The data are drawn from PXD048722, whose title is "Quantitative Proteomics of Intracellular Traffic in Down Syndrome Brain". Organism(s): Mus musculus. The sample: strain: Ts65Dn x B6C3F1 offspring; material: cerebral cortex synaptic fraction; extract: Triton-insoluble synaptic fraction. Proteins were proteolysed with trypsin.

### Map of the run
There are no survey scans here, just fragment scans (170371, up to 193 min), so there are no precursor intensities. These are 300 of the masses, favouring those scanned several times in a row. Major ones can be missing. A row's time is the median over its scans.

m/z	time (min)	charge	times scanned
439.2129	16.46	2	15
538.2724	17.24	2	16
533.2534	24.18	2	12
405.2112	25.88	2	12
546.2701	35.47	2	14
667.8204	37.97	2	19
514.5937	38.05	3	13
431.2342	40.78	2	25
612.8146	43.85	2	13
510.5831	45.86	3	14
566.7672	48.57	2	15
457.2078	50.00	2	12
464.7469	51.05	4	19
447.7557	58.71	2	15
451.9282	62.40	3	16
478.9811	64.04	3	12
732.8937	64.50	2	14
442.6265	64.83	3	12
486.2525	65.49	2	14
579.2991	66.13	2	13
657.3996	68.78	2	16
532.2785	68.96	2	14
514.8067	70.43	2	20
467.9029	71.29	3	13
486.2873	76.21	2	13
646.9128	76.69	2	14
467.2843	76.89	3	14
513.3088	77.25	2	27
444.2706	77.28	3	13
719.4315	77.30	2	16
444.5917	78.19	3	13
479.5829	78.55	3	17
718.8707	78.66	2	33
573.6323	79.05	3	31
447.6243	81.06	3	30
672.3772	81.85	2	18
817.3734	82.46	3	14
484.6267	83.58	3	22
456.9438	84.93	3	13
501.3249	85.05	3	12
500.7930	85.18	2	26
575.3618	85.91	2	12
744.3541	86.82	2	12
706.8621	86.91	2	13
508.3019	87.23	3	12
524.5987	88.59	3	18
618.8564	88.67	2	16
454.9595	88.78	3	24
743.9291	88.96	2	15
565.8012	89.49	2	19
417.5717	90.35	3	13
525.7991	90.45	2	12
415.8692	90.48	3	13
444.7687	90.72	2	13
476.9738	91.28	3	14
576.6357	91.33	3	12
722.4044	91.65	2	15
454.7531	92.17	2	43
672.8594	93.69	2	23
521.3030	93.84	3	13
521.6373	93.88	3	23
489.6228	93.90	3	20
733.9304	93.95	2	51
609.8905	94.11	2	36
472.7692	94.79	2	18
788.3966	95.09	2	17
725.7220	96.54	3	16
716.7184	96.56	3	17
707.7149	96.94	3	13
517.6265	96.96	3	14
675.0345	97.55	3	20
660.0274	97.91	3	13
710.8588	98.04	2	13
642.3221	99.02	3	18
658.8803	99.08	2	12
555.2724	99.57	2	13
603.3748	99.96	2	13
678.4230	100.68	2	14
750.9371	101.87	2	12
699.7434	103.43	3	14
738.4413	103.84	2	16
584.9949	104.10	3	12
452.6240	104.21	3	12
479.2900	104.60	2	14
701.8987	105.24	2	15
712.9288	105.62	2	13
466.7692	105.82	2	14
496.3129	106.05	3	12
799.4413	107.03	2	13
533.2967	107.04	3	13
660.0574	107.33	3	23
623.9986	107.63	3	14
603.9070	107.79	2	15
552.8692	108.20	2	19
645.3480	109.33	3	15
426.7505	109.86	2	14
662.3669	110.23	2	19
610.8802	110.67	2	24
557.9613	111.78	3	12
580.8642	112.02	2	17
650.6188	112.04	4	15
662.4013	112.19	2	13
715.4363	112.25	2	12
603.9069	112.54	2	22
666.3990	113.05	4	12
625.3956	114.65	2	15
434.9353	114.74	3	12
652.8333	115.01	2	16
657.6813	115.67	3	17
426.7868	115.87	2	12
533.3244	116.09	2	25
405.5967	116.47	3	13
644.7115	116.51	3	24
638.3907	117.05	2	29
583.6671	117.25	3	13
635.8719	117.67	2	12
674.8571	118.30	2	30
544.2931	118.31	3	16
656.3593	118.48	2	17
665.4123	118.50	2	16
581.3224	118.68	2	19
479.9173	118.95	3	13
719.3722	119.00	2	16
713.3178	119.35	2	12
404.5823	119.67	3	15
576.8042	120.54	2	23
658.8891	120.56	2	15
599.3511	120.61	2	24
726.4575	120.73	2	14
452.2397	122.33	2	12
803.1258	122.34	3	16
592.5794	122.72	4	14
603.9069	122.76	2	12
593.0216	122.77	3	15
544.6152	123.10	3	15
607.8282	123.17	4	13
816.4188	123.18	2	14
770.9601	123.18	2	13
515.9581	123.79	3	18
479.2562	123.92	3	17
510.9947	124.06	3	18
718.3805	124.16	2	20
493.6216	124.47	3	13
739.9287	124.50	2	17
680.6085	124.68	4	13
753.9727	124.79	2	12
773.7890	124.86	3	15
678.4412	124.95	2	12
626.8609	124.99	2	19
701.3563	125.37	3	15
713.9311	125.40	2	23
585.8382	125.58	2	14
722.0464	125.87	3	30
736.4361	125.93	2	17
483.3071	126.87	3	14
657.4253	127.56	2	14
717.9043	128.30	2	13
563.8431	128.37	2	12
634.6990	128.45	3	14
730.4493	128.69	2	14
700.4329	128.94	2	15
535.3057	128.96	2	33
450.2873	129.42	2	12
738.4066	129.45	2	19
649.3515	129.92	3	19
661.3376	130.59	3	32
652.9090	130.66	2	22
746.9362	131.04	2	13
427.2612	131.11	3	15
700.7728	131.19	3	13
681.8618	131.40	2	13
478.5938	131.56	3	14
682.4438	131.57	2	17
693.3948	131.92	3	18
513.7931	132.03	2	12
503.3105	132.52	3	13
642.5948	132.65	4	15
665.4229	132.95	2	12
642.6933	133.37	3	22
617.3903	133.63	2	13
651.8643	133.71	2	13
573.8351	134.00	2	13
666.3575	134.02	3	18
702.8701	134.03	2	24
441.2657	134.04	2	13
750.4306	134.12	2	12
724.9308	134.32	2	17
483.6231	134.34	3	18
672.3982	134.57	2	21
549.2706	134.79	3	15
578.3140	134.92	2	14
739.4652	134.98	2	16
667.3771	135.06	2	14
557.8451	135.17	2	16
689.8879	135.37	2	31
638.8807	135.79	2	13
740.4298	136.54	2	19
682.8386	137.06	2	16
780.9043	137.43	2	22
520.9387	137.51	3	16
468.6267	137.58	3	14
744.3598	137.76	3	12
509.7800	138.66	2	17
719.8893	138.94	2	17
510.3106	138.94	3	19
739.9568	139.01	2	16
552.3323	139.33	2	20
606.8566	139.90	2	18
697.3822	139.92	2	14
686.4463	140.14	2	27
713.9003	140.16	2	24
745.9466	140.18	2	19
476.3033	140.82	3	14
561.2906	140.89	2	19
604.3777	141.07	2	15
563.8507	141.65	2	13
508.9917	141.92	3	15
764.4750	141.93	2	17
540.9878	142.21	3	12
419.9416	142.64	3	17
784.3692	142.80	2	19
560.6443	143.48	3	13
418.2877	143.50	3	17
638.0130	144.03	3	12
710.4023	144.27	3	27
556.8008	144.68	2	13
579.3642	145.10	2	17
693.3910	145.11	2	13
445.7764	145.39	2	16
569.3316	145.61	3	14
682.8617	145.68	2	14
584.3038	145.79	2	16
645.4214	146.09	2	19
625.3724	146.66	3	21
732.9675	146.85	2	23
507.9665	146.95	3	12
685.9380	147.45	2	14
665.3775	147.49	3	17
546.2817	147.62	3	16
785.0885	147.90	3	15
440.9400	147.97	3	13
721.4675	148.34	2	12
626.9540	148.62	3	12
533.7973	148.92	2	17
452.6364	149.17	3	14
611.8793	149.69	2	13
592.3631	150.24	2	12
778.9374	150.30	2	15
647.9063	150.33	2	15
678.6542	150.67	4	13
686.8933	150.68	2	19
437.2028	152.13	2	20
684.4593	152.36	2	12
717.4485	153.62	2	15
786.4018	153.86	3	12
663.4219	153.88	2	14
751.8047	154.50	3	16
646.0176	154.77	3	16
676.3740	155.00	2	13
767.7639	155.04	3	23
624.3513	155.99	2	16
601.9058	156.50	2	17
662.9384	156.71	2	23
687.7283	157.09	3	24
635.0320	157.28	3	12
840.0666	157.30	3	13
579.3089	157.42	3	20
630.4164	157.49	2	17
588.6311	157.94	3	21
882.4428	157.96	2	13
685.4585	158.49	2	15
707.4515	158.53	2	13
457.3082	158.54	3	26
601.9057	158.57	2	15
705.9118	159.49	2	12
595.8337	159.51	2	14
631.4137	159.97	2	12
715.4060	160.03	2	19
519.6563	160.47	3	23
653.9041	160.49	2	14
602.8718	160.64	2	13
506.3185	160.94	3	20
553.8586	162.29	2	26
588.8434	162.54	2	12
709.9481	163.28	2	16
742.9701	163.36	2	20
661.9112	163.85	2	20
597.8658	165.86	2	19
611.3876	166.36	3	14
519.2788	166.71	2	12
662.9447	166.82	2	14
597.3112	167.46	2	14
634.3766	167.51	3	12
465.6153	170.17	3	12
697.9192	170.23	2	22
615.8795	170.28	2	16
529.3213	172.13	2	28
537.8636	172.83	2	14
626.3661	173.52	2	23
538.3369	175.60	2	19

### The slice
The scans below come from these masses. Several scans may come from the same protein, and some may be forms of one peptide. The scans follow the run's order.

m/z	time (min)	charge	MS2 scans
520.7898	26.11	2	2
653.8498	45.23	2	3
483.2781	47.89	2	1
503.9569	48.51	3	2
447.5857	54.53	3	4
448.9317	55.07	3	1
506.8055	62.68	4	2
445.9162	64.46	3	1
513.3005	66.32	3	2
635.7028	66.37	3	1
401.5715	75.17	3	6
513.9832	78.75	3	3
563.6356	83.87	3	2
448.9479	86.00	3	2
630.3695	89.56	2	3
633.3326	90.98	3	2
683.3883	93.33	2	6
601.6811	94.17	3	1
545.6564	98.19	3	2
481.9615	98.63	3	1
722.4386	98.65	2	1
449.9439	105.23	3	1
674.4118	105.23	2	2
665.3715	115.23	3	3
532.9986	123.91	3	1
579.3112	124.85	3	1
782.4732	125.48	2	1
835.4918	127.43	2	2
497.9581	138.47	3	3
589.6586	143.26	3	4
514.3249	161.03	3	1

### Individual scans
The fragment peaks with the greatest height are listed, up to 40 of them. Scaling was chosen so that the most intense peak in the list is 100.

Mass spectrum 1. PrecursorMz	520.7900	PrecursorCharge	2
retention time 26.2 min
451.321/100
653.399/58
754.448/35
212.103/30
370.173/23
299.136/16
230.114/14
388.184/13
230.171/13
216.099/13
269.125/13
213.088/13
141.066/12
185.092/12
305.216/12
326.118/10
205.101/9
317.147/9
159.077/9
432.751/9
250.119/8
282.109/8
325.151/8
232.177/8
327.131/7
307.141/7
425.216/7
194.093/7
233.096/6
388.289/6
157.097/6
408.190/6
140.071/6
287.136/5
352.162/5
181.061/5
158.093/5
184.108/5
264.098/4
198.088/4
Marked peaks:
| m/z | ion |
|---|---|
| 141.066 | b2-H2O |
| 159.077 | b2 |
| 198.088 | int. SQ-H2O |
| 205.101 | int. TM-CO |
| 212.103 | int. QT-H2O |
| 216.099 | int. SQ |
| 230.114 | int. QT |
| 233.096 | int. TM |
| 269.125 | b3-H2O |
| 287.136 | b3 |
| 299.136 | int. SQT-H2O |
| 305.216 | tag ion |
| 317.147 | int. SQT |
| 370.173 | b4-H2O |
| 388.184 | b4 |
| 432.751 | y5-H2O++ |
| 451.321 | y1 |
| 653.399 | y3 |
| 754.448 | y4 |
Suggested sequence: ASQTMAK(tmtpro)
Probability: 85%

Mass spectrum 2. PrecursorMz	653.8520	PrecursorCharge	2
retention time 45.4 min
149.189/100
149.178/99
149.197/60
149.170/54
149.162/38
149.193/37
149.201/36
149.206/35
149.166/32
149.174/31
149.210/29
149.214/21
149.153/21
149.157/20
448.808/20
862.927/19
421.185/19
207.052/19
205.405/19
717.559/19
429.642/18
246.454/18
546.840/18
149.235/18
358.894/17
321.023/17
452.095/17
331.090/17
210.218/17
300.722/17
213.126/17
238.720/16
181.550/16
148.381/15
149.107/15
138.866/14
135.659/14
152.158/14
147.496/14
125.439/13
Marked peaks: -
Suggested sequence: no reliable match

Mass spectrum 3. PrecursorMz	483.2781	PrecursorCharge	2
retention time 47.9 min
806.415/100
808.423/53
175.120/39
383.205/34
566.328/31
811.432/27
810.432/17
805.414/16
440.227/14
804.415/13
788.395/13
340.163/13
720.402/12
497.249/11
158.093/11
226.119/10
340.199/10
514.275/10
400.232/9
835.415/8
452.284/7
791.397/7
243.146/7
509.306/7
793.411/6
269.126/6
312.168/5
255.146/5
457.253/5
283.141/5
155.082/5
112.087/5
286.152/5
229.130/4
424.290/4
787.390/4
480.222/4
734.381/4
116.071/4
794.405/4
Marked peaks:
| m/z | ion |
|---|---|
| 112.087 | Imm-R-NH3 |
| 158.093 | y1-NH3 |
| 175.120 | y1 |
| 226.119 | int. PGA |
| 229.130 | y5++ |
| 269.126 | int. GGPG |
| 283.141 | int. GPGA |
| 286.152 | y3-NH3 |
| 383.205 | y4-NH3 |
| 400.232 | y4 |
| 424.290 | a1 |
| 440.227 | y5-NH3 |
| 452.284 | b1 |
| 457.253 | y5 |
| 497.249 | y6-NH3 |
| 509.306 | b2 |
| 514.275 | y6 |
| 566.328 | b3 |
| 720.402 | b5 |
Suggested sequence: (tmtpro)-FGGPGAR
Probability: 98%

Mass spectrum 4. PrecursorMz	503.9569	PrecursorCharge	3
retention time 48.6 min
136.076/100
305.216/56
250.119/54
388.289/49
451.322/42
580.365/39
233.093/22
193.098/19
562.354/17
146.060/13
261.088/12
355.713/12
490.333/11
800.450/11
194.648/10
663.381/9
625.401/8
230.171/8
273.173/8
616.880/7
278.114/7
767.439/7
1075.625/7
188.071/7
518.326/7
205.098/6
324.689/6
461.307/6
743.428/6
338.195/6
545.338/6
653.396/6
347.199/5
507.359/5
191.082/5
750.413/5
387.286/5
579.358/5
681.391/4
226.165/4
Marked peaks:
| m/z | ion |
|---|---|
| 136.076 | Imm-Y |
| 226.165 | y1++ |
| 250.119 | a2 |
| 261.088 | b2-NH3 |
| 278.114 | b2 |
| 305.216 | tag ion |
| 347.199 | b3-NH3++ |
| 355.713 | b3++ |
| 451.322 | y1 |
| 490.333 | int. K(tmtpro)G |
| 562.354 | y2-H2O |
| 580.365 | y2 |
| 616.880 | y5++ |
| 653.396 | int. YK(tmtpro)G |
| 743.428 | y3 |
| 750.413 | b4-NH3 |
| 767.439 | b4 |
| 800.450 | y4 |
Suggested sequence: NYK(tmtpro)GYEK(tmtpro)
Probability: 99%

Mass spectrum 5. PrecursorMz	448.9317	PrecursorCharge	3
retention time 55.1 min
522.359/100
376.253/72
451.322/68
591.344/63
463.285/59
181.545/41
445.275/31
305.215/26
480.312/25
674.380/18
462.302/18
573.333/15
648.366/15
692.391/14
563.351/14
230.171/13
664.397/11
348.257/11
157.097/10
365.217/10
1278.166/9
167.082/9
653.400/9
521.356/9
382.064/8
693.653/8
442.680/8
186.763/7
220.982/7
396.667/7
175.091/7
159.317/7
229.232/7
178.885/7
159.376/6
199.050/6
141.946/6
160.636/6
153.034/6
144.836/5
Relative to scan 1, this peptide measures about 304.21 Da heavier. Shared peaks include that scan's y1 and y3. Shifted by that mass: scan 1's b2 to 463.285, b3 to 591.344, b4 to 692.391.
Marked peaks:
| m/z | ion |
|---|---|
| 305.215 | tag ion |
| 348.257 | a1 |
| 376.253 | b1 |
| 445.275 | b2-H2O |
| 451.322 | y1 |
| 463.285 | b2 |
| 522.359 | y2 |
| 563.351 | a3 |
| 573.333 | b3-H2O |
| 591.344 | b3 |
| 653.400 | y3 |
| 664.397 | a4 |
| 674.380 | b4-H2O |
| 692.391 | b4 |
Suggested sequence: (tmtpro)-ASQTMAK(tmtpro)
Probability: 99%

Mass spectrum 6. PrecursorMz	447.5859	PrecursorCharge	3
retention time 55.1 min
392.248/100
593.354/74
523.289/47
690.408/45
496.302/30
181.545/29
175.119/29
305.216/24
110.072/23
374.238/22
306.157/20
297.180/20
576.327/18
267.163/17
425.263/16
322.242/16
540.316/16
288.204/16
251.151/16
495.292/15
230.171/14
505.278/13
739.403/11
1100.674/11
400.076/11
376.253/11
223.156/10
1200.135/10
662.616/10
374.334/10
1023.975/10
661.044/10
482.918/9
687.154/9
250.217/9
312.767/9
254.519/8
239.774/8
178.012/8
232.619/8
Marked peaks:
| m/z | ion |
|---|---|
| 110.072 | Imm-H |
| 175.119 | y1 |
| 223.156 | int. HL-CO |
| 251.151 | int. HL |
| 288.204 | y2 |
| 297.180 | y5++ |
| 305.216 | tag ion |
| 306.157 | int. PAH |
| 392.248 | b1 |
| 425.263 | y3 |
| 495.292 | a2 |
| 496.302 | y4 |
| 505.278 | b2-H2O |
| 523.289 | b2 |
| 576.327 | y5-NH3 |
| 593.354 | y5 |
| 690.408 | y6 |
Suggested sequence: (tmtpro)-SMQPPAHLR
Probability: 99%

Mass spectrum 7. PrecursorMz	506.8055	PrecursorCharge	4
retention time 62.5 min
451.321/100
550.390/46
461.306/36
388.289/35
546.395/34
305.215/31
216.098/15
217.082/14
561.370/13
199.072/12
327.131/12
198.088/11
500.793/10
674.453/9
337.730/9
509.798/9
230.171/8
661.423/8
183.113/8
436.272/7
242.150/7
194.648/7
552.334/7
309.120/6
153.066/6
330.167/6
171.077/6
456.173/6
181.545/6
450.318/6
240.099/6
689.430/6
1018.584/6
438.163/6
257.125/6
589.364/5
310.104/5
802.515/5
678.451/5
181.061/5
Marked peaks:
| m/z | ion |
|---|---|
| 198.088 | int. QS-H2O |
| 199.072 | int. SE-H2O |
| 216.098 | int. QS |
| 217.082 | int. SE |
| 242.150 | int. LQ |
| 257.125 | int. QQ |
| 305.215 | tag ion |
| 330.167 | int. SEL |
| 337.730 | b3++ |
| 436.272 | b5-H2O++ |
| 451.321 | y1 |
| 500.793 | b6-H2O++ |
| 509.798 | b6++ |
| 546.395 | b2 |
| 550.390 | y2 |
| 561.370 | int. K(tmtpro)Q |
| 661.423 | y3-NH3 |
| 674.453 | b3 |
| 678.451 | y3 |
| 689.430 | int. K(tmtpro)QQ |
| 802.515 | b4 |
| 1018.584 | b6 |
Suggested sequence: LK(tmtpro)QQSELQSQVK(tmtpro)
Probability: 99%

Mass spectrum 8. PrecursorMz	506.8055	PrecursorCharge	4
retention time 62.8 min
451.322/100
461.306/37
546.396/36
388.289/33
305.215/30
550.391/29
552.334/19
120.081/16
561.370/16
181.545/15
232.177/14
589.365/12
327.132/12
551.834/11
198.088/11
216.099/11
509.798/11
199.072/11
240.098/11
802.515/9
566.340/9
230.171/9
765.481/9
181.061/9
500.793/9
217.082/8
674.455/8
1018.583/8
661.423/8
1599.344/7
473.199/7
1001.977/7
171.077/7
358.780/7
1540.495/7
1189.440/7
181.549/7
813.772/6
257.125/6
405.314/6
Same precursor as scan 7 and at about the same time. Recurring here: scan 7's b2, b3, b4, b6, b6++, y1 and y2.
Marked peaks:
| m/z | ion |
|---|---|
| 305.215 | tag ion |
| 451.322 | y1 |
| 473.199 | int. QQSE |
| 500.793 | b6-H2O++ |
| 509.798 | b6++ |
| 546.396 | b2 |
| 550.391 | y2 |
| 566.340 | b7++ |
| 661.423 | y3-NH3 |
| 674.455 | b3 |
| 765.481 | y4 |
| 802.515 | b4 |
| 1018.583 | b6 |
Suggested sequence: LK(tmtpro)QQSELQSQVK(tmtpro)
Probability: 99%

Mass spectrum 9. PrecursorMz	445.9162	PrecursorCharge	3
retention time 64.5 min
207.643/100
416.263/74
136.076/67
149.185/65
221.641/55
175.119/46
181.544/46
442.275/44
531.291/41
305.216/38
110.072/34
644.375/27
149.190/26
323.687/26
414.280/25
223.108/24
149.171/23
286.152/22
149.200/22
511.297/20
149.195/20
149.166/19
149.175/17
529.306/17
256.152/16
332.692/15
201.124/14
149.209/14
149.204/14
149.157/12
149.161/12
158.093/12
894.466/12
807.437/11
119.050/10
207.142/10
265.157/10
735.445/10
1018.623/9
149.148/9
Marked peaks:
| m/z | ion |
|---|---|
| 110.072 | Imm-H |
| 136.076 | Imm-Y |
| 158.093 | y1-NH3 |
| 175.119 | y1 |
| 221.641 | b1++ |
| 256.152 | b2-H2O++ |
| 265.157 | b2++ |
| 286.152 | y2-NH3 |
| 305.216 | tag ion |
| 414.280 | a1 |
| 416.263 | y3 |
| 442.275 | b1 |
| 511.297 | b2-H2O |
| 529.306 | b2 |
| 531.291 | y4 |
| 644.375 | y5 |
| 807.437 | y6 |
| 894.466 | y7 |
Suggested sequence: (tmtpro)-HSYIDLQR
Probability: 99%

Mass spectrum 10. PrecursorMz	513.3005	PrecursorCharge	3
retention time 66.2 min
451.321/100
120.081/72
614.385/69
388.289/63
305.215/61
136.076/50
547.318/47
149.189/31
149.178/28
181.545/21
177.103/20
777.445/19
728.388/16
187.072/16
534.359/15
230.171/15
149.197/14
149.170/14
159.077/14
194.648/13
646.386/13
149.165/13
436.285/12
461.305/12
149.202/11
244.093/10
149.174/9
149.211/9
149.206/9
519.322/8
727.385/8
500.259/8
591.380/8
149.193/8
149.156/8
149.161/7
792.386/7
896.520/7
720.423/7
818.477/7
Marked peaks:
| m/z | ion |
|---|---|
| 120.081 | Imm-F |
| 136.076 | Imm-Y |
| 244.093 | int. GEG |
| 305.215 | tag ion |
| 451.321 | y1 |
| 534.359 | b2 |
| 591.380 | b3 |
| 614.385 | y2 |
| 720.423 | b4 |
| 777.445 | b5 |
| 818.477 | y4 |
Suggested sequence: K(tmtpro)TGEGFYK(tmtpro)
Probability: 90%

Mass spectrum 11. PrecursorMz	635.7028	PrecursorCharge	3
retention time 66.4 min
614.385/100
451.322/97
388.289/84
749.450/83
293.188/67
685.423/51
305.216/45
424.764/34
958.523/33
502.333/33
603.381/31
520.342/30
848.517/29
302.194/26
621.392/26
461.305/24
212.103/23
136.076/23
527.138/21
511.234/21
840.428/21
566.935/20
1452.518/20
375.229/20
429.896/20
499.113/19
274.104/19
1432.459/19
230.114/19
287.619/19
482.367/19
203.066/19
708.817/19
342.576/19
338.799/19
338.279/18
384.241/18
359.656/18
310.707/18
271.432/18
Marked peaks:
| m/z | ion |
|---|---|
| 136.076 | Imm-Y |
| 203.066 | int. SD |
| 212.103 | int. TQ-H2O |
| 230.114 | int. TQ |
| 274.104 | int. SDA |
| 302.194 | b3-H2O++ |
| 305.216 | tag ion |
| 375.229 | b4++ |
| 424.764 | b5++ |
| 451.322 | y1 |
| 502.333 | b2-H2O |
| 520.342 | b2 |
| 603.381 | b3-H2O |
| 614.385 | y2 |
| 621.392 | b3 |
| 685.423 | y3 |
| 749.450 | b4 |
| 848.517 | b5 |
| 958.523 | y6 |
Suggested sequence: K(tmtpro)STQVVSDAAYK(tmtpro)
Probability: 98%

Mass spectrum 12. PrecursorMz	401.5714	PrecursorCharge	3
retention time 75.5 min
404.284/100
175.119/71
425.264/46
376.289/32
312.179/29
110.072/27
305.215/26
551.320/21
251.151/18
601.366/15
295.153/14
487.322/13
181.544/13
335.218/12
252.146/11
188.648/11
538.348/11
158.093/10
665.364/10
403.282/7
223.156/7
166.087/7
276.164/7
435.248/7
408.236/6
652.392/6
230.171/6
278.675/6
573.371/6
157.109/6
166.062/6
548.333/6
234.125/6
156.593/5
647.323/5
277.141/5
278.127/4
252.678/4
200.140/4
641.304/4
Marked peaks:
| m/z | ion |
|---|---|
| 110.072 | Imm-H |
| 156.593 | y2++ |
| 157.109 | y1-H2O |
| 158.093 | y1-NH3 |
| 175.119 | y1 |
| 223.156 | int. LH-CO |
| 251.151 | int. LH |
| 295.153 | y2-NH3 |
| 305.215 | tag ion |
| 312.179 | y2 |
| 376.289 | a1 |
| 404.284 | b1 |
| 408.236 | y3-NH3 |
| 425.264 | y3 |
| 487.322 | b2-CH4SO |
| 538.348 | y4 |
| 551.320 | b2 |
| 601.366 | b3-CH4SO |
| 652.392 | y5 |
| 665.364 | b3 |
Suggested sequence: (tmtpro)-VM(ox)NILHR
Probability: 99%

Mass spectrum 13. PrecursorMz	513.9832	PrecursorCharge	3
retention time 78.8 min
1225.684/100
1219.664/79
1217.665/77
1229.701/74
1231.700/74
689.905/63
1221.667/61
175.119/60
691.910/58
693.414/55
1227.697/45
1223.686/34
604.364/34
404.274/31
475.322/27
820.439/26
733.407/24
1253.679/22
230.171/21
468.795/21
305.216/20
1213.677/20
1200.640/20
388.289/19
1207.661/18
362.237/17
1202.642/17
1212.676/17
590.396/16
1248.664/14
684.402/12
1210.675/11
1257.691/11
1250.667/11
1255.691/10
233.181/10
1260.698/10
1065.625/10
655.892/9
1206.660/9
Marked peaks:
| m/z | ion |
|---|---|
| 175.119 | y1 |
| 305.216 | tag ion |
| 362.237 | b1 |
| 404.274 | y4++ |
| 468.795 | y5++ |
| 475.322 | b2 |
| 590.396 | y2-NH3 |
| 604.364 | b3 |
| 733.407 | b4 |
| 820.439 | b5 |
| 1065.625 | y6 |
Suggested sequence: (tmtpro)-GIEESLK(tmtpro)R
Probability: 99%

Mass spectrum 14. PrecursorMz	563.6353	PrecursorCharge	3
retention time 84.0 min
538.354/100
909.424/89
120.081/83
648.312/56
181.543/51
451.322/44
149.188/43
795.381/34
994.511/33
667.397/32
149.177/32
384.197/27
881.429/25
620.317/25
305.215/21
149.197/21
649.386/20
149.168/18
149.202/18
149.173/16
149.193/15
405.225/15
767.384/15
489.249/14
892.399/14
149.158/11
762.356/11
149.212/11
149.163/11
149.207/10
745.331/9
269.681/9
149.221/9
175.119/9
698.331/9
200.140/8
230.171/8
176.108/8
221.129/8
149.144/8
Marked peaks:
| m/z | ion |
|---|---|
| 120.081 | Imm-F |
| 221.129 | a2 |
| 269.681 | y2++ |
| 305.215 | tag ion |
| 405.225 | b3 |
| 451.322 | y1 |
| 538.354 | y2 |
| 620.317 | a5 |
| 648.312 | b5 |
| 649.386 | y3-H2O |
| 667.397 | y3 |
| 767.384 | a6 |
| 795.381 | b6 |
| 881.429 | a7 |
| 892.399 | b7-NH3 |
| 909.424 | b7 |
Suggested sequence: FTRNEFNLESK(tmtpro)
Probability: 99%

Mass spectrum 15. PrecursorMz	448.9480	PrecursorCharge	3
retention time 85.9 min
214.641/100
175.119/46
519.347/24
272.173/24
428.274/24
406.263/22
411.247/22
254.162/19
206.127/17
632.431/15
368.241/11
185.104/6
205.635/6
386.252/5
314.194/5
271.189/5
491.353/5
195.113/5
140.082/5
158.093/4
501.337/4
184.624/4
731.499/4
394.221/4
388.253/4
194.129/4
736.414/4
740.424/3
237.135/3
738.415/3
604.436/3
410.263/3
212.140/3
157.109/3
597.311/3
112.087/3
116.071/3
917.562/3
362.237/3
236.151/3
Marked peaks:
| m/z | ion |
|---|---|
| 112.087 | Imm-R-NH3 |
| 157.109 | y1-H2O |
| 158.093 | y1-NH3 |
| 175.119 | y1 |
| 206.127 | y3-NH3++ |
| 214.641 | y3++ |
| 254.162 | int. PR |
| 314.194 | y2-NH3 |
| 406.263 | b1 |
| 410.263 | y3-H2O |
| 411.247 | y3-NH3 |
| 428.274 | y3 |
| 491.353 | a2 |
| 501.337 | b2-H2O |
| 519.347 | b2 |
| 597.311 | y5-NH3 |
| 604.436 | a3 |
| 632.431 | b3 |
| 731.499 | b4 |
| 917.562 | b6 |
Suggested sequence: (tmtpro)-TLLVADPRR
Probability: 99%

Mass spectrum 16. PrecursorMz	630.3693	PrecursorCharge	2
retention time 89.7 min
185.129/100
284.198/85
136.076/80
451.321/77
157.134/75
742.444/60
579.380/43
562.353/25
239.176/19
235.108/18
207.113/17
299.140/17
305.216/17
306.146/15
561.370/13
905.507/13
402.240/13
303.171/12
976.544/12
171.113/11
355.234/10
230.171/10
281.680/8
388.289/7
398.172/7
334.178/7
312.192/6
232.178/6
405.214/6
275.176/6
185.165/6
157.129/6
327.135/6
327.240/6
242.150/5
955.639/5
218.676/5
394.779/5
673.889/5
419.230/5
Marked peaks:
| m/z | ion |
|---|---|
| 136.076 | Imm-Y |
| 157.134 | a2 |
| 171.113 | int. VA |
| 185.129 | b2 |
| 207.113 | int. AY-CO |
| 235.108 | int. AY |
| 284.198 | b3 |
| 299.140 | int. YY-CO |
| 305.216 | tag ion |
| 327.135 | int. YY |
| 327.240 | a4 |
| 334.178 | int. VAY |
| 355.234 | b4 |
| 398.172 | int. AYY |
| 451.321 | y1 |
| 561.370 | y2-H2O |
| 562.353 | y2-NH3 |
| 579.380 | y2 |
| 742.444 | y3 |
| 905.507 | y4 |
| 976.544 | y5 |
Suggested sequence: ALVAYYQK(tmtpro)
Probability: 99%

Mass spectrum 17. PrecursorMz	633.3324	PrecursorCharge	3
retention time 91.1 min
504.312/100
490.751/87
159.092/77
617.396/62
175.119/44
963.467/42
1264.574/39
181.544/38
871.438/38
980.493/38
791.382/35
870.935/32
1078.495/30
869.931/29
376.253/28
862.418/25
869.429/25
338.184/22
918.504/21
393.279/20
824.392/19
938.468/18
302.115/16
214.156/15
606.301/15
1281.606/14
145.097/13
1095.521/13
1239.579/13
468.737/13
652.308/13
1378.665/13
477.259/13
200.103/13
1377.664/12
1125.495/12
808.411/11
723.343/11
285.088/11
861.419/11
Marked peaks:
| m/z | ion |
|---|---|
| 159.092 | Imm-W |
| 175.119 | y1 |
| 302.115 | int. WD |
| 338.184 | y2 |
| 376.253 | b1 |
| 477.259 | y3-NH3 |
| 490.751 | y8++ |
| 504.312 | b2 |
| 606.301 | y4-NH3 |
| 617.396 | b3 |
| 791.382 | y6-NH3 |
| 808.411 | y6 |
| 862.418 | y7-NH3 |
| 918.504 | b5 |
| 963.467 | y8-NH3 |
| 980.493 | y8 |
| 1078.495 | y9-NH3 |
| 1095.521 | y9 |
| 1264.574 | y10-NH3 |
| 1281.606 | y10 |
| 1377.664 | y11-NH3 |
| 1378.665 | y11-NH3 isotope |
Suggested sequence: (tmtpro)-AQIWDTAGQERYR
Probability: 99%

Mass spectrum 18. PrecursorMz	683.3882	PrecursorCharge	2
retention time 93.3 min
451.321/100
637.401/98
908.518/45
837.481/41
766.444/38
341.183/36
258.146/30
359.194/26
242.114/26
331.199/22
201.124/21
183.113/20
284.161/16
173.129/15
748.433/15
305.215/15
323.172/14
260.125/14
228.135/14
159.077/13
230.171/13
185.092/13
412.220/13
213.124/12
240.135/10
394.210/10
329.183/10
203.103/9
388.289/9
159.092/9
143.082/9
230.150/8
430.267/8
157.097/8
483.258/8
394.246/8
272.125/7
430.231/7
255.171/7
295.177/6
Marked peaks:
| m/z | ion |
|---|---|
| 143.082 | int. AA |
| 157.097 | int. GV |
| 159.077 | int. TG |
| 159.092 | Imm-W |
| 173.129 | a2 |
| 183.113 | b2-H2O |
| 185.092 | int. TT-H2O |
| 201.124 | b2 |
| 203.103 | int. TT |
| 228.135 | int. GVA |
| 240.135 | int. TGV-H2O |
| 242.114 | int. TTG-H2O |
| 258.146 | int. TGV |
| 260.125 | int. TTG |
| 272.125 | int. AAE |
| 284.161 | b3-H2O |
| 305.215 | tag ion |
| 329.183 | int. TGVA |
| 331.199 | a4 |
| 341.183 | b4-H2O |
| 359.194 | b4 |
| 451.321 | y1 |
| 637.401 | y2 |
| 748.433 | y3-H2O |
| 766.444 | y3 |
| 837.481 | y4 |
| 908.518 | y5 |
Suggested sequence: VTTGVAAEWK(tmtpro)
Probability: 99%

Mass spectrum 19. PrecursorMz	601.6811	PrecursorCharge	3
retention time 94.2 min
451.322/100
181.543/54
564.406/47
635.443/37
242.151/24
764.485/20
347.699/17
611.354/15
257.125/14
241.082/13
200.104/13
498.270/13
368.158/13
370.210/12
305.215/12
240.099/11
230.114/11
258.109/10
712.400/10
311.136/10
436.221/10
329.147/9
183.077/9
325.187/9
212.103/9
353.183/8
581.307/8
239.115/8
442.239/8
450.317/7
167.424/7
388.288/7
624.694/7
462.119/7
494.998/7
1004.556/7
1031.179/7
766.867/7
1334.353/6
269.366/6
Marked peaks:
| m/z | ion |
|---|---|
| 200.104 | int. QA |
| 212.103 | int. TQ-H2O |
| 230.114 | int. TQ |
| 240.099 | int. QE-H2O |
| 242.151 | b2 |
| 257.125 | int. QQ |
| 258.109 | int. QE |
| 305.215 | tag ion |
| 311.136 | int. AQE-H2O |
| 329.147 | int. AQE |
| 353.183 | b3-NH3 |
| 370.210 | b3 |
| 451.322 | y1 |
| 498.270 | b4 |
| 564.406 | y2 |
| 611.354 | b5 |
| 635.443 | y3 |
| 712.400 | b6 |
| 764.485 | y4 |
Suggested sequence: LQQQLTQAQEALK(tmtpro)
Probability: 99%

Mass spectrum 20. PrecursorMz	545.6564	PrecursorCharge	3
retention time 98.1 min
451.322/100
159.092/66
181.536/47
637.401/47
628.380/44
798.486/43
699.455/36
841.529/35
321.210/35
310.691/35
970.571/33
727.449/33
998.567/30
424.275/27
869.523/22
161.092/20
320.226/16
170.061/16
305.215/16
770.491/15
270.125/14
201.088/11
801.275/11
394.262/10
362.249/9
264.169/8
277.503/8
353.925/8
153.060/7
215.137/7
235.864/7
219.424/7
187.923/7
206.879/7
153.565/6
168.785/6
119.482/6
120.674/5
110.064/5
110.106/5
Relative to scan 18, this peptide measures about 269.19 Da heavier. Recurring here: that scan's y1 and y2. Shifted by that mass: that scan's b4 to 628.380 (b6 here).
Marked peaks:
| m/z | ion |
|---|---|
| 159.092 | Imm-W |
| 201.088 | int. AE |
| 305.215 | tag ion |
| 310.691 | y2-NH3++ |
| 451.322 | y1 |
| 628.380 | b6 |
| 637.401 | y2 |
| 699.455 | a7 |
| 727.449 | b7 |
| 770.491 | a8 |
| 798.486 | b8 |
| 841.529 | a9 |
| 869.523 | b9 |
| 970.571 | a10 |
| 998.567 | b10 |
Suggested sequence: IRVTTGVAAEWK(tmtpro)
Probability: 99%

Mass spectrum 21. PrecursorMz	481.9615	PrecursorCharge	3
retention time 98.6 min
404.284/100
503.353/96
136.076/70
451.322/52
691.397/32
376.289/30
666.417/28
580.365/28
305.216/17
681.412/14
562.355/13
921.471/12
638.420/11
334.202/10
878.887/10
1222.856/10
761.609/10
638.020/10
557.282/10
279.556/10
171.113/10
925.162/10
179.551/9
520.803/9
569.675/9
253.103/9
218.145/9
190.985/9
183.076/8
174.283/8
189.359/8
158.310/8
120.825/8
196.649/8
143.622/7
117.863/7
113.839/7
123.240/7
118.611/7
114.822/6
Marked peaks:
| m/z | ion |
|---|---|
| 136.076 | Imm-Y |
| 305.216 | tag ion |
| 376.289 | a1 |
| 404.284 | b1 |
| 451.322 | y1 |
| 503.353 | b2 |
| 520.803 | y6++ |
| 562.355 | y2-H2O |
| 580.365 | y2 |
| 638.420 | a3 |
| 666.417 | b3 |
| 681.412 | y3 |
Suggested sequence: (tmtpro)-VVYPTEK(tmtpro)
Probability: 99%

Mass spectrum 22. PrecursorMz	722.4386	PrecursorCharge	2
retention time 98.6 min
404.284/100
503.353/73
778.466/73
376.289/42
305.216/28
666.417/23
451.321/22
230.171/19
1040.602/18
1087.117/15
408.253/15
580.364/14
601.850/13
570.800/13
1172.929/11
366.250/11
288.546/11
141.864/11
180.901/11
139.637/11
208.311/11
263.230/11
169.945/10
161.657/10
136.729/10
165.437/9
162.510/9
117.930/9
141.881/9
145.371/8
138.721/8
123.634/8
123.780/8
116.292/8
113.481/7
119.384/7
The same neutral mass as scan 21, at another charge and at about the same time. Shared peaks include scan 21's b1, b2, b3, y1 and y2.
Marked peaks:
| m/z | ion |
|---|---|
| 305.216 | tag ion |
| 376.289 | a1 |
| 404.284 | b1 |
| 451.321 | y1 |
| 503.353 | b2 |
| 580.364 | y2 |
| 666.417 | b3 |
| 778.466 | y4 |
| 1040.602 | y6 |
Suggested sequence: (tmtpro)-VVYPTEK(tmtpro)
Probability: 98%

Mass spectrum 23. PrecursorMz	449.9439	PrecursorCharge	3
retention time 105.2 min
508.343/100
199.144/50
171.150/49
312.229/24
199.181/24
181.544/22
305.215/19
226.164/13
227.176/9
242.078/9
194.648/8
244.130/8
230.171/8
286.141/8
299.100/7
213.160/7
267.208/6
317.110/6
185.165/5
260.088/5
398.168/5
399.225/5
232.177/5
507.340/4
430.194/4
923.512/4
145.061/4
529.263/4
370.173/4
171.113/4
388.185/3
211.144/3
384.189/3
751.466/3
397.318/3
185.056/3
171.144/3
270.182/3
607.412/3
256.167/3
Marked peaks:
| m/z | ion |
|---|---|
| 145.061 | int. SG |
| 171.113 | int. IG |
| 171.150 | a2 |
| 185.165 | int. VL-CO |
| 199.144 | b2 |
| 199.181 | int. LI-CO |
| 213.160 | int. VL |
| 226.164 | y1++ |
| 227.176 | int. LI |
| 242.078 | int. GDS-H2O |
| 244.130 | int. SGV |
| 260.088 | int. GDS |
| 286.141 | int. IGD |
| 305.215 | tag ion |
| 312.229 | b3 |
| 317.110 | int. GDSG |
| 399.225 | int. LIGD |
| 508.343 | y2 |
| 607.412 | y3 |
| 751.466 | y5 |
| 923.512 | y7 |
Suggested sequence: VVLIGDSGVGK(tmtpro)
Probability: 99%

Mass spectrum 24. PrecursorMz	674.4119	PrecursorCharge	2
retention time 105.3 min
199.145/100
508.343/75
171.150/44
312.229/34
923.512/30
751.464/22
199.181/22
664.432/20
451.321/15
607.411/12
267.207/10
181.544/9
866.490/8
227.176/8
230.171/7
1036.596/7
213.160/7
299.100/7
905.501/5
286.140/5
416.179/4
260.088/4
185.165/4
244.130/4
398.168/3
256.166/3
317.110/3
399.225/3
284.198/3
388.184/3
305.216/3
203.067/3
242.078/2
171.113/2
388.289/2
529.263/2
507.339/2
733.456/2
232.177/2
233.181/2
Same neutral mass as scan 23, in a different charge state and at about the same time. Shared peaks include scan 23's b2, b3, y2, y3, y5 and y7.
Marked peaks:
| m/z | ion |
|---|---|
| 171.113 | int. IG |
| 171.150 | a2 |
| 185.165 | int. VL-CO |
| 199.145 | b2 |
| 199.181 | int. LI-CO |
| 203.067 | int. DS |
| 213.160 | int. VL |
| 227.176 | int. LI |
| 242.078 | int. GDS-H2O |
| 244.130 | int. SGV |
| 260.088 | int. GDS |
| 284.198 | int. LIG |
| 286.140 | int. IGD |
| 305.216 | tag ion |
| 312.229 | b3 |
| 317.110 | int. GDSG |
| 399.225 | int. LIGD |
| 451.321 | y1 |
| 508.343 | y2 |
| 607.411 | y3 |
| 664.432 | y4 |
| 733.456 | y5-H2O |
| 751.464 | y5 |
| 866.490 | y6 |
| 905.501 | y7-H2O |
| 923.512 | y7 |
| 1036.596 | y8 |
Suggested sequence: VVLIGDSGVGK(tmtpro)
Probability: 99%

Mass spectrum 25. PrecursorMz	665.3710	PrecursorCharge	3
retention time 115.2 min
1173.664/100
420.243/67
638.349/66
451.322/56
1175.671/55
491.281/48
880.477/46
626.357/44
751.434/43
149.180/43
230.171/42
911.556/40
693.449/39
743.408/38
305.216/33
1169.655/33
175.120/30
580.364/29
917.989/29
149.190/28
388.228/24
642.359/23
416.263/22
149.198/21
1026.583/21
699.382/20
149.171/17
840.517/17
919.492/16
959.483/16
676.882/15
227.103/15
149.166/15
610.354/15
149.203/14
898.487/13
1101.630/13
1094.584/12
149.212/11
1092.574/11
Marked peaks:
| m/z | ion |
|---|---|
| 175.120 | y1 |
| 305.216 | tag ion |
| 416.263 | y3 |
| 626.357 | b9++ |
| 642.359 | y5 |
| 676.882 | b10++ |
| 743.408 | y6 |
| 959.483 | y8 |
Suggested sequence: (tmtpro)-GR(me)GFSIVTDTPELQR
Probability: 35%

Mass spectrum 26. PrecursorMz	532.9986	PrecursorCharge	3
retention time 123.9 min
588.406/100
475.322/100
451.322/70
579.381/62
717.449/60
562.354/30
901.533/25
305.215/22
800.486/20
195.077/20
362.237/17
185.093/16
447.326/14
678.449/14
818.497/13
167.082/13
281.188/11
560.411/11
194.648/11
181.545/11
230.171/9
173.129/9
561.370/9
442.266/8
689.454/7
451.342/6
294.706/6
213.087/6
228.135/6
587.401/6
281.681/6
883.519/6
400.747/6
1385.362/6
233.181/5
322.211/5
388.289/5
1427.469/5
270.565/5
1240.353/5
Marked peaks:
| m/z | ion |
|---|---|
| 228.135 | int. VQ |
| 281.681 | y2-NH3++ |
| 305.215 | tag ion |
| 362.237 | b1 |
| 447.326 | a2 |
| 451.322 | y1 |
| 475.322 | b2 |
| 560.411 | a3 |
| 561.370 | y2-H2O |
| 562.354 | y2-NH3 |
| 579.381 | y2 |
| 588.406 | b3 |
| 678.449 | y3 |
| 689.454 | a4 |
| 717.449 | b4 |
| 800.486 | b5-H2O |
| 818.497 | b5 |
| 901.533 | b6-H2O |
Suggested sequence: (tmtpro)-GLLETTVQK(tmtpro)
Probability: 99%

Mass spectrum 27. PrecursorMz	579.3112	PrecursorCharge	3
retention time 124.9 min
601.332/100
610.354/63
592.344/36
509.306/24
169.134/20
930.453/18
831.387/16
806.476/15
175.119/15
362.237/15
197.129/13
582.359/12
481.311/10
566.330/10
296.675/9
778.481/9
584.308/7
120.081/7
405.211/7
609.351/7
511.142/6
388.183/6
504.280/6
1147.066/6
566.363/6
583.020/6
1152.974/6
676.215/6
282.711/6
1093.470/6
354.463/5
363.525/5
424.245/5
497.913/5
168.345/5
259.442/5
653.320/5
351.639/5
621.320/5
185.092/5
Marked peaks:
| m/z | ion |
|---|---|
| 120.081 | Imm-F |
| 169.134 | int. PV-CO |
| 175.119 | y1 |
| 197.129 | int. PV |
| 362.237 | b1 |
| 388.183 | y3-NH3 |
| 405.211 | y3 |
| 481.311 | a2 |
| 504.280 | y4 |
| 509.306 | b2 |
| 582.359 | a3 |
| 584.308 | y5-NH3 |
| 592.344 | b3-H2O |
| 601.332 | y5 |
| 610.354 | b3 |
| 778.481 | a5 |
| 806.476 | b5 |
| 831.387 | y7 |
| 930.453 | y8 |
Suggested sequence: (tmtpro)-GFTPVVDDPVTER
Probability: 99%

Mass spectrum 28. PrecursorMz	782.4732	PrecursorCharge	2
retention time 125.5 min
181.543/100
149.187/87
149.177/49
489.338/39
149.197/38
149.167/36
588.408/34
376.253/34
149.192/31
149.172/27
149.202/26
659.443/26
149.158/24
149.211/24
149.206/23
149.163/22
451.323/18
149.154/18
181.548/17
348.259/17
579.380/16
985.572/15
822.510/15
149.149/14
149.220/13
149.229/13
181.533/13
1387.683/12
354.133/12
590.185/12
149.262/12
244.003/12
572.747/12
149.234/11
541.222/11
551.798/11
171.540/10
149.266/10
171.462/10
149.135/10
Compared with scan 16, this peptide measures about 304.21 Da heavier. The peaks in common include scan 16's y1 and y2. Moved by the same mass: that scan's b2 to 489.338, b3 to 588.408, b4 to 659.443.
Marked peaks:
| m/z | ion |
|---|---|
| 348.259 | a1 |
| 376.253 | b1 |
| 451.323 | y1 |
| 489.338 | b2 |
| 579.380 | y2 |
| 588.408 | b3 |
| 659.443 | b4 |
| 822.510 | b5 |
| 985.572 | b6 |
Suggested sequence: (tmtpro)-ALVAYYQK(tmtpro)
Probability: 99%

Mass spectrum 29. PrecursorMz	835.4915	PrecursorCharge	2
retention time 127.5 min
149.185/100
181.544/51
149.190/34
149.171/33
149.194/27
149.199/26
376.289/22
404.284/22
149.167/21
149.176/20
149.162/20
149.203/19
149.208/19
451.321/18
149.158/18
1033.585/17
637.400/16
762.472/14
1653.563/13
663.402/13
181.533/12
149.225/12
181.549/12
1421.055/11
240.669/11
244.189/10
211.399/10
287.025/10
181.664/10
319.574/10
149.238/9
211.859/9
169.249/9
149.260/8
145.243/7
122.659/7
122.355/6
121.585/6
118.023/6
Compared with scan 18, the neutral mass is about 304.21 Da heavier. Shared peaks include scan 18's y1 and y2. Shifted by that mass: that scan's b4 to 663.402.
Marked peaks:
| m/z | ion |
|---|---|
| 376.289 | a1 |
| 404.284 | b1 |
| 451.321 | y1 |
| 637.400 | y2 |
| 663.402 | b4 |
| 762.472 | b5 |
| 1033.585 | b8 |
Suggested sequence: (tmtpro)-VTTGVAAEWK(tmtpro)
Probability: 99%

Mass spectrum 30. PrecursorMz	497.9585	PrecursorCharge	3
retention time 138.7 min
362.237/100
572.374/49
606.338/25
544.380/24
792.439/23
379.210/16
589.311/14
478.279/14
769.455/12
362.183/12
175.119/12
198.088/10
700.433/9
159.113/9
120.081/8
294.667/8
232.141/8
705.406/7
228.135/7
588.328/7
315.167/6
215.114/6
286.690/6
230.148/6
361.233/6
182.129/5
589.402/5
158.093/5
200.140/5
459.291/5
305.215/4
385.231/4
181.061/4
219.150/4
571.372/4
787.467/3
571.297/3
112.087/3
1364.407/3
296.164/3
Marked peaks:
| m/z | ion |
|---|---|
| 112.087 | Imm-R-NH3 |
| 120.081 | Imm-F |
| 158.093 | y1-NH3 |
| 175.119 | y1 |
| 200.140 | int. VQ-CO |
| 215.114 | y2-NH3 |
| 228.135 | int. VQ |
| 232.141 | y2 |
| 305.215 | tag ion |
| 315.167 | int. QSV |
| 362.183 | y3-NH3 |
| 362.237 | b1 |
| 379.210 | y3 |
| 459.291 | b2 |
| 478.279 | y4 |
| 544.380 | a3 |
| 572.374 | b3 |
| 589.311 | y5-NH3 |
| 606.338 | y5 |
| 700.433 | b4 |
| 705.406 | y6 |
| 769.455 | b5-H2O |
| 787.467 | b5 |
| 792.439 | y7 |
Suggested sequence: (tmtpro)-GPLQSVQVFGR
Probability: 99%

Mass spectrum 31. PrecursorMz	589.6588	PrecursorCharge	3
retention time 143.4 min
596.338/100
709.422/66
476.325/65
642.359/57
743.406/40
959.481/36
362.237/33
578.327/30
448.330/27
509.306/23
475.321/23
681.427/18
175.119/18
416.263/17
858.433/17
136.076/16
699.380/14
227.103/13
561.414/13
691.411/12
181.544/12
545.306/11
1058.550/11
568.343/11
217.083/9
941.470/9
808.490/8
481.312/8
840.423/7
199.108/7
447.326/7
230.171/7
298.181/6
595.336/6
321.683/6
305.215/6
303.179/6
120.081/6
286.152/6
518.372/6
Marked peaks:
| m/z | ion |
|---|---|
| 120.081 | Imm-F |
| 175.119 | y1 |
| 199.108 | int. TP |
| 217.083 | int. TD |
| 227.103 | int. PE |
| 286.152 | y2-NH3 |
| 303.179 | y2 |
| 305.215 | tag ion |
| 321.683 | y5++ |
| 362.237 | b1 |
| 416.263 | y3 |
| 481.312 | a2 |
| 509.306 | b2 |
| 545.306 | y4 |
| 568.343 | a3 |
| 578.327 | b3-H2O |
| 596.338 | b3 |
| 642.359 | y5 |
| 681.427 | a4 |
| 691.411 | b4-H2O |
| 709.422 | b4 |
| 743.406 | y6 |
| 808.490 | b5 |
| 840.423 | y7-H2O |
| 858.433 | y7 |
| 941.470 | y8-H2O |
| 959.481 | y8 |
| 1058.550 | y9 |
Suggested sequence: (tmtpro)-GFSIVTDTPELQR
Probability: 99%

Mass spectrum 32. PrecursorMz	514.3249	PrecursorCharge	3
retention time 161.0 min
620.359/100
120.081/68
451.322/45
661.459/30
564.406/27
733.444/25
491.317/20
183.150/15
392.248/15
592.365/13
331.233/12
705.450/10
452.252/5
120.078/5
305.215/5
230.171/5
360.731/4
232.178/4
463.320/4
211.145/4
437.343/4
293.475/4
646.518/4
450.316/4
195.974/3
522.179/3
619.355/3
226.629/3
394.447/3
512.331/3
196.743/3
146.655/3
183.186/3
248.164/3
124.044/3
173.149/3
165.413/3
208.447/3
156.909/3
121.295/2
Marked peaks:
| m/z | ion |
|---|---|
| 120.081 | Imm-F |
| 183.150 | int. PL-CO |
| 211.145 | int. PL |
| 305.215 | tag ion |
| 331.233 | y3++ |
| 392.248 | b1 |
| 451.322 | y1 |
| 463.320 | a2 |
| 491.317 | b2 |
| 564.406 | y2 |
| 592.365 | a3 |
| 620.359 | b3 |
| 661.459 | y3 |
| 705.450 | a4 |
| 733.444 | b4 |
Suggested sequence: (tmtpro)-SVEIFPLK(tmtpro)
Probability: 99%

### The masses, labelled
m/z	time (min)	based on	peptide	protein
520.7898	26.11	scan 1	ASQTMAK(tmtpro)	Ndufs1
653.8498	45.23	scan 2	not assigned	-
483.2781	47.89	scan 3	(tmtpro)-FGGPGAR	Rps16
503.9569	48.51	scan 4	NYK(tmtpro)GYEK(tmtpro)	Nebl (or a close relative)
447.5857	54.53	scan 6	(tmtpro)-SMQPPAHLR	Nebl
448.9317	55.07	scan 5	(tmtpro)-ASQTMAK(tmtpro)	Ndufs1
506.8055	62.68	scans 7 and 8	LK(tmtpro)QQSELQSQVK(tmtpro)	Nebl
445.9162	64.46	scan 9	(tmtpro)-HSYIDLQR	Fam171a1
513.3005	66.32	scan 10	K(tmtpro)TGEGFYK(tmtpro)	Hadh
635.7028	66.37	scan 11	K(tmtpro)STQVVSDAAYK(tmtpro)	Nebl
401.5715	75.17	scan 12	(tmtpro)-VM(ox)NILHR	Ndufs1
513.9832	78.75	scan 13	(tmtpro)-GIEESLK(tmtpro)R	Hadh
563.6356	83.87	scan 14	FTRNEFNLESK(tmtpro)	Rab11b (or a close relative)
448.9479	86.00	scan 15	(tmtpro)-TLLVADPRR	Rps16
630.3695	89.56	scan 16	ALVAYYQK(tmtpro)	Rps16
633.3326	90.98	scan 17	(tmtpro)-AQIWDTAGQERYR	Rab11b (or a close relative)
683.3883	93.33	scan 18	VTTGVAAEWK(tmtpro)	Ndufs1
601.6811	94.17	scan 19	LQQQLTQAQEALK(tmtpro)	Tbl2
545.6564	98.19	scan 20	IRVTTGVAAEWK(tmtpro)	Ndufs1
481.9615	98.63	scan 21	(tmtpro)-VVYPTEK(tmtpro)	Nebl
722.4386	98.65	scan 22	(tmtpro)-VVYPTEK(tmtpro)	Nebl
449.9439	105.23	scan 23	VVLIGDSGVGK(tmtpro)	Rab11b (or a close relative)
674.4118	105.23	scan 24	VVLIGDSGVGK(tmtpro)	Rab11b (or a close relative)
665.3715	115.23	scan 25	(tmtpro)-GR(me)GFSIVTDTPELQR (only a guess)	Nebl, if the peptide is right
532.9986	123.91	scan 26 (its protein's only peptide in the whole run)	(tmtpro)-GLLETTVQK(tmtpro)	Sart1 (rests on one peptide)
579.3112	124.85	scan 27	(tmtpro)-GFTPVVDDPVTER	Nebl
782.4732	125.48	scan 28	(tmtpro)-ALVAYYQK(tmtpro)	Rps16
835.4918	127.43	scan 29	(tmtpro)-VTTGVAAEWK(tmtpro)	Ndufs1
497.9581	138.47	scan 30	(tmtpro)-GPLQSVQVFGR	Rps16
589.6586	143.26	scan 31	(tmtpro)-GFSIVTDTPELQR	Nebl
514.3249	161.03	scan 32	(tmtpro)-SVEIFPLK(tmtpro)	Fam171a1

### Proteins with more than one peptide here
- Scans 1, 5, 12, 18, 20 and 29: 4 peptides of NADH-ubiquinone oxidoreductase 75 kDa subunit, mitochondrial (Ndufs1, Q91VD9). These scans cover residues 500-518 and 703-709 of its 727 residues.
- Scans 3, 15, 16, 28 and 30: 4 peptides of Small ribosomal subunit protein uS9 (Rps16, P14131). These scans cover residues 5-15, 91-98, 118-126 and 132-138 of its 146 residues.
- Scans 4, 6, 7, 8, 11, 21, 22, 27 and 31: 7 peptides of LIM zinc-binding domain-containing Nebulette (Nebl, Q9DC07). These scans cover residues 11-17, 43-49, 74-85, 97-109, 133-145, 148-159 and 205-213 of its 270 residues. 1 of the peptides could also come from a close relative. Scan 25 may belong here too.
- Scans 9 and 32: 2 peptides of Family with sequence similarity 171, member A1 (Fam171a1, A2ATK9). These scans cover residues 460-467 and 722-729 of its 892 residues.
- Scans 10 and 13: 2 peptides of Hydroxyacyl-coenzyme A dehydrogenase, mitochondrial (Hadh, Q61425). These scans cover residues 69-76 and 305-312 of its 314 residues.
- Scans 14, 17, 23 and 24: 3 peptides of Ras-related protein Rab-11B (Rab11b, P46638). These scans cover residues 14-24, 31-41 and 62-74 of its 218 residues. Each could also come from a close relative.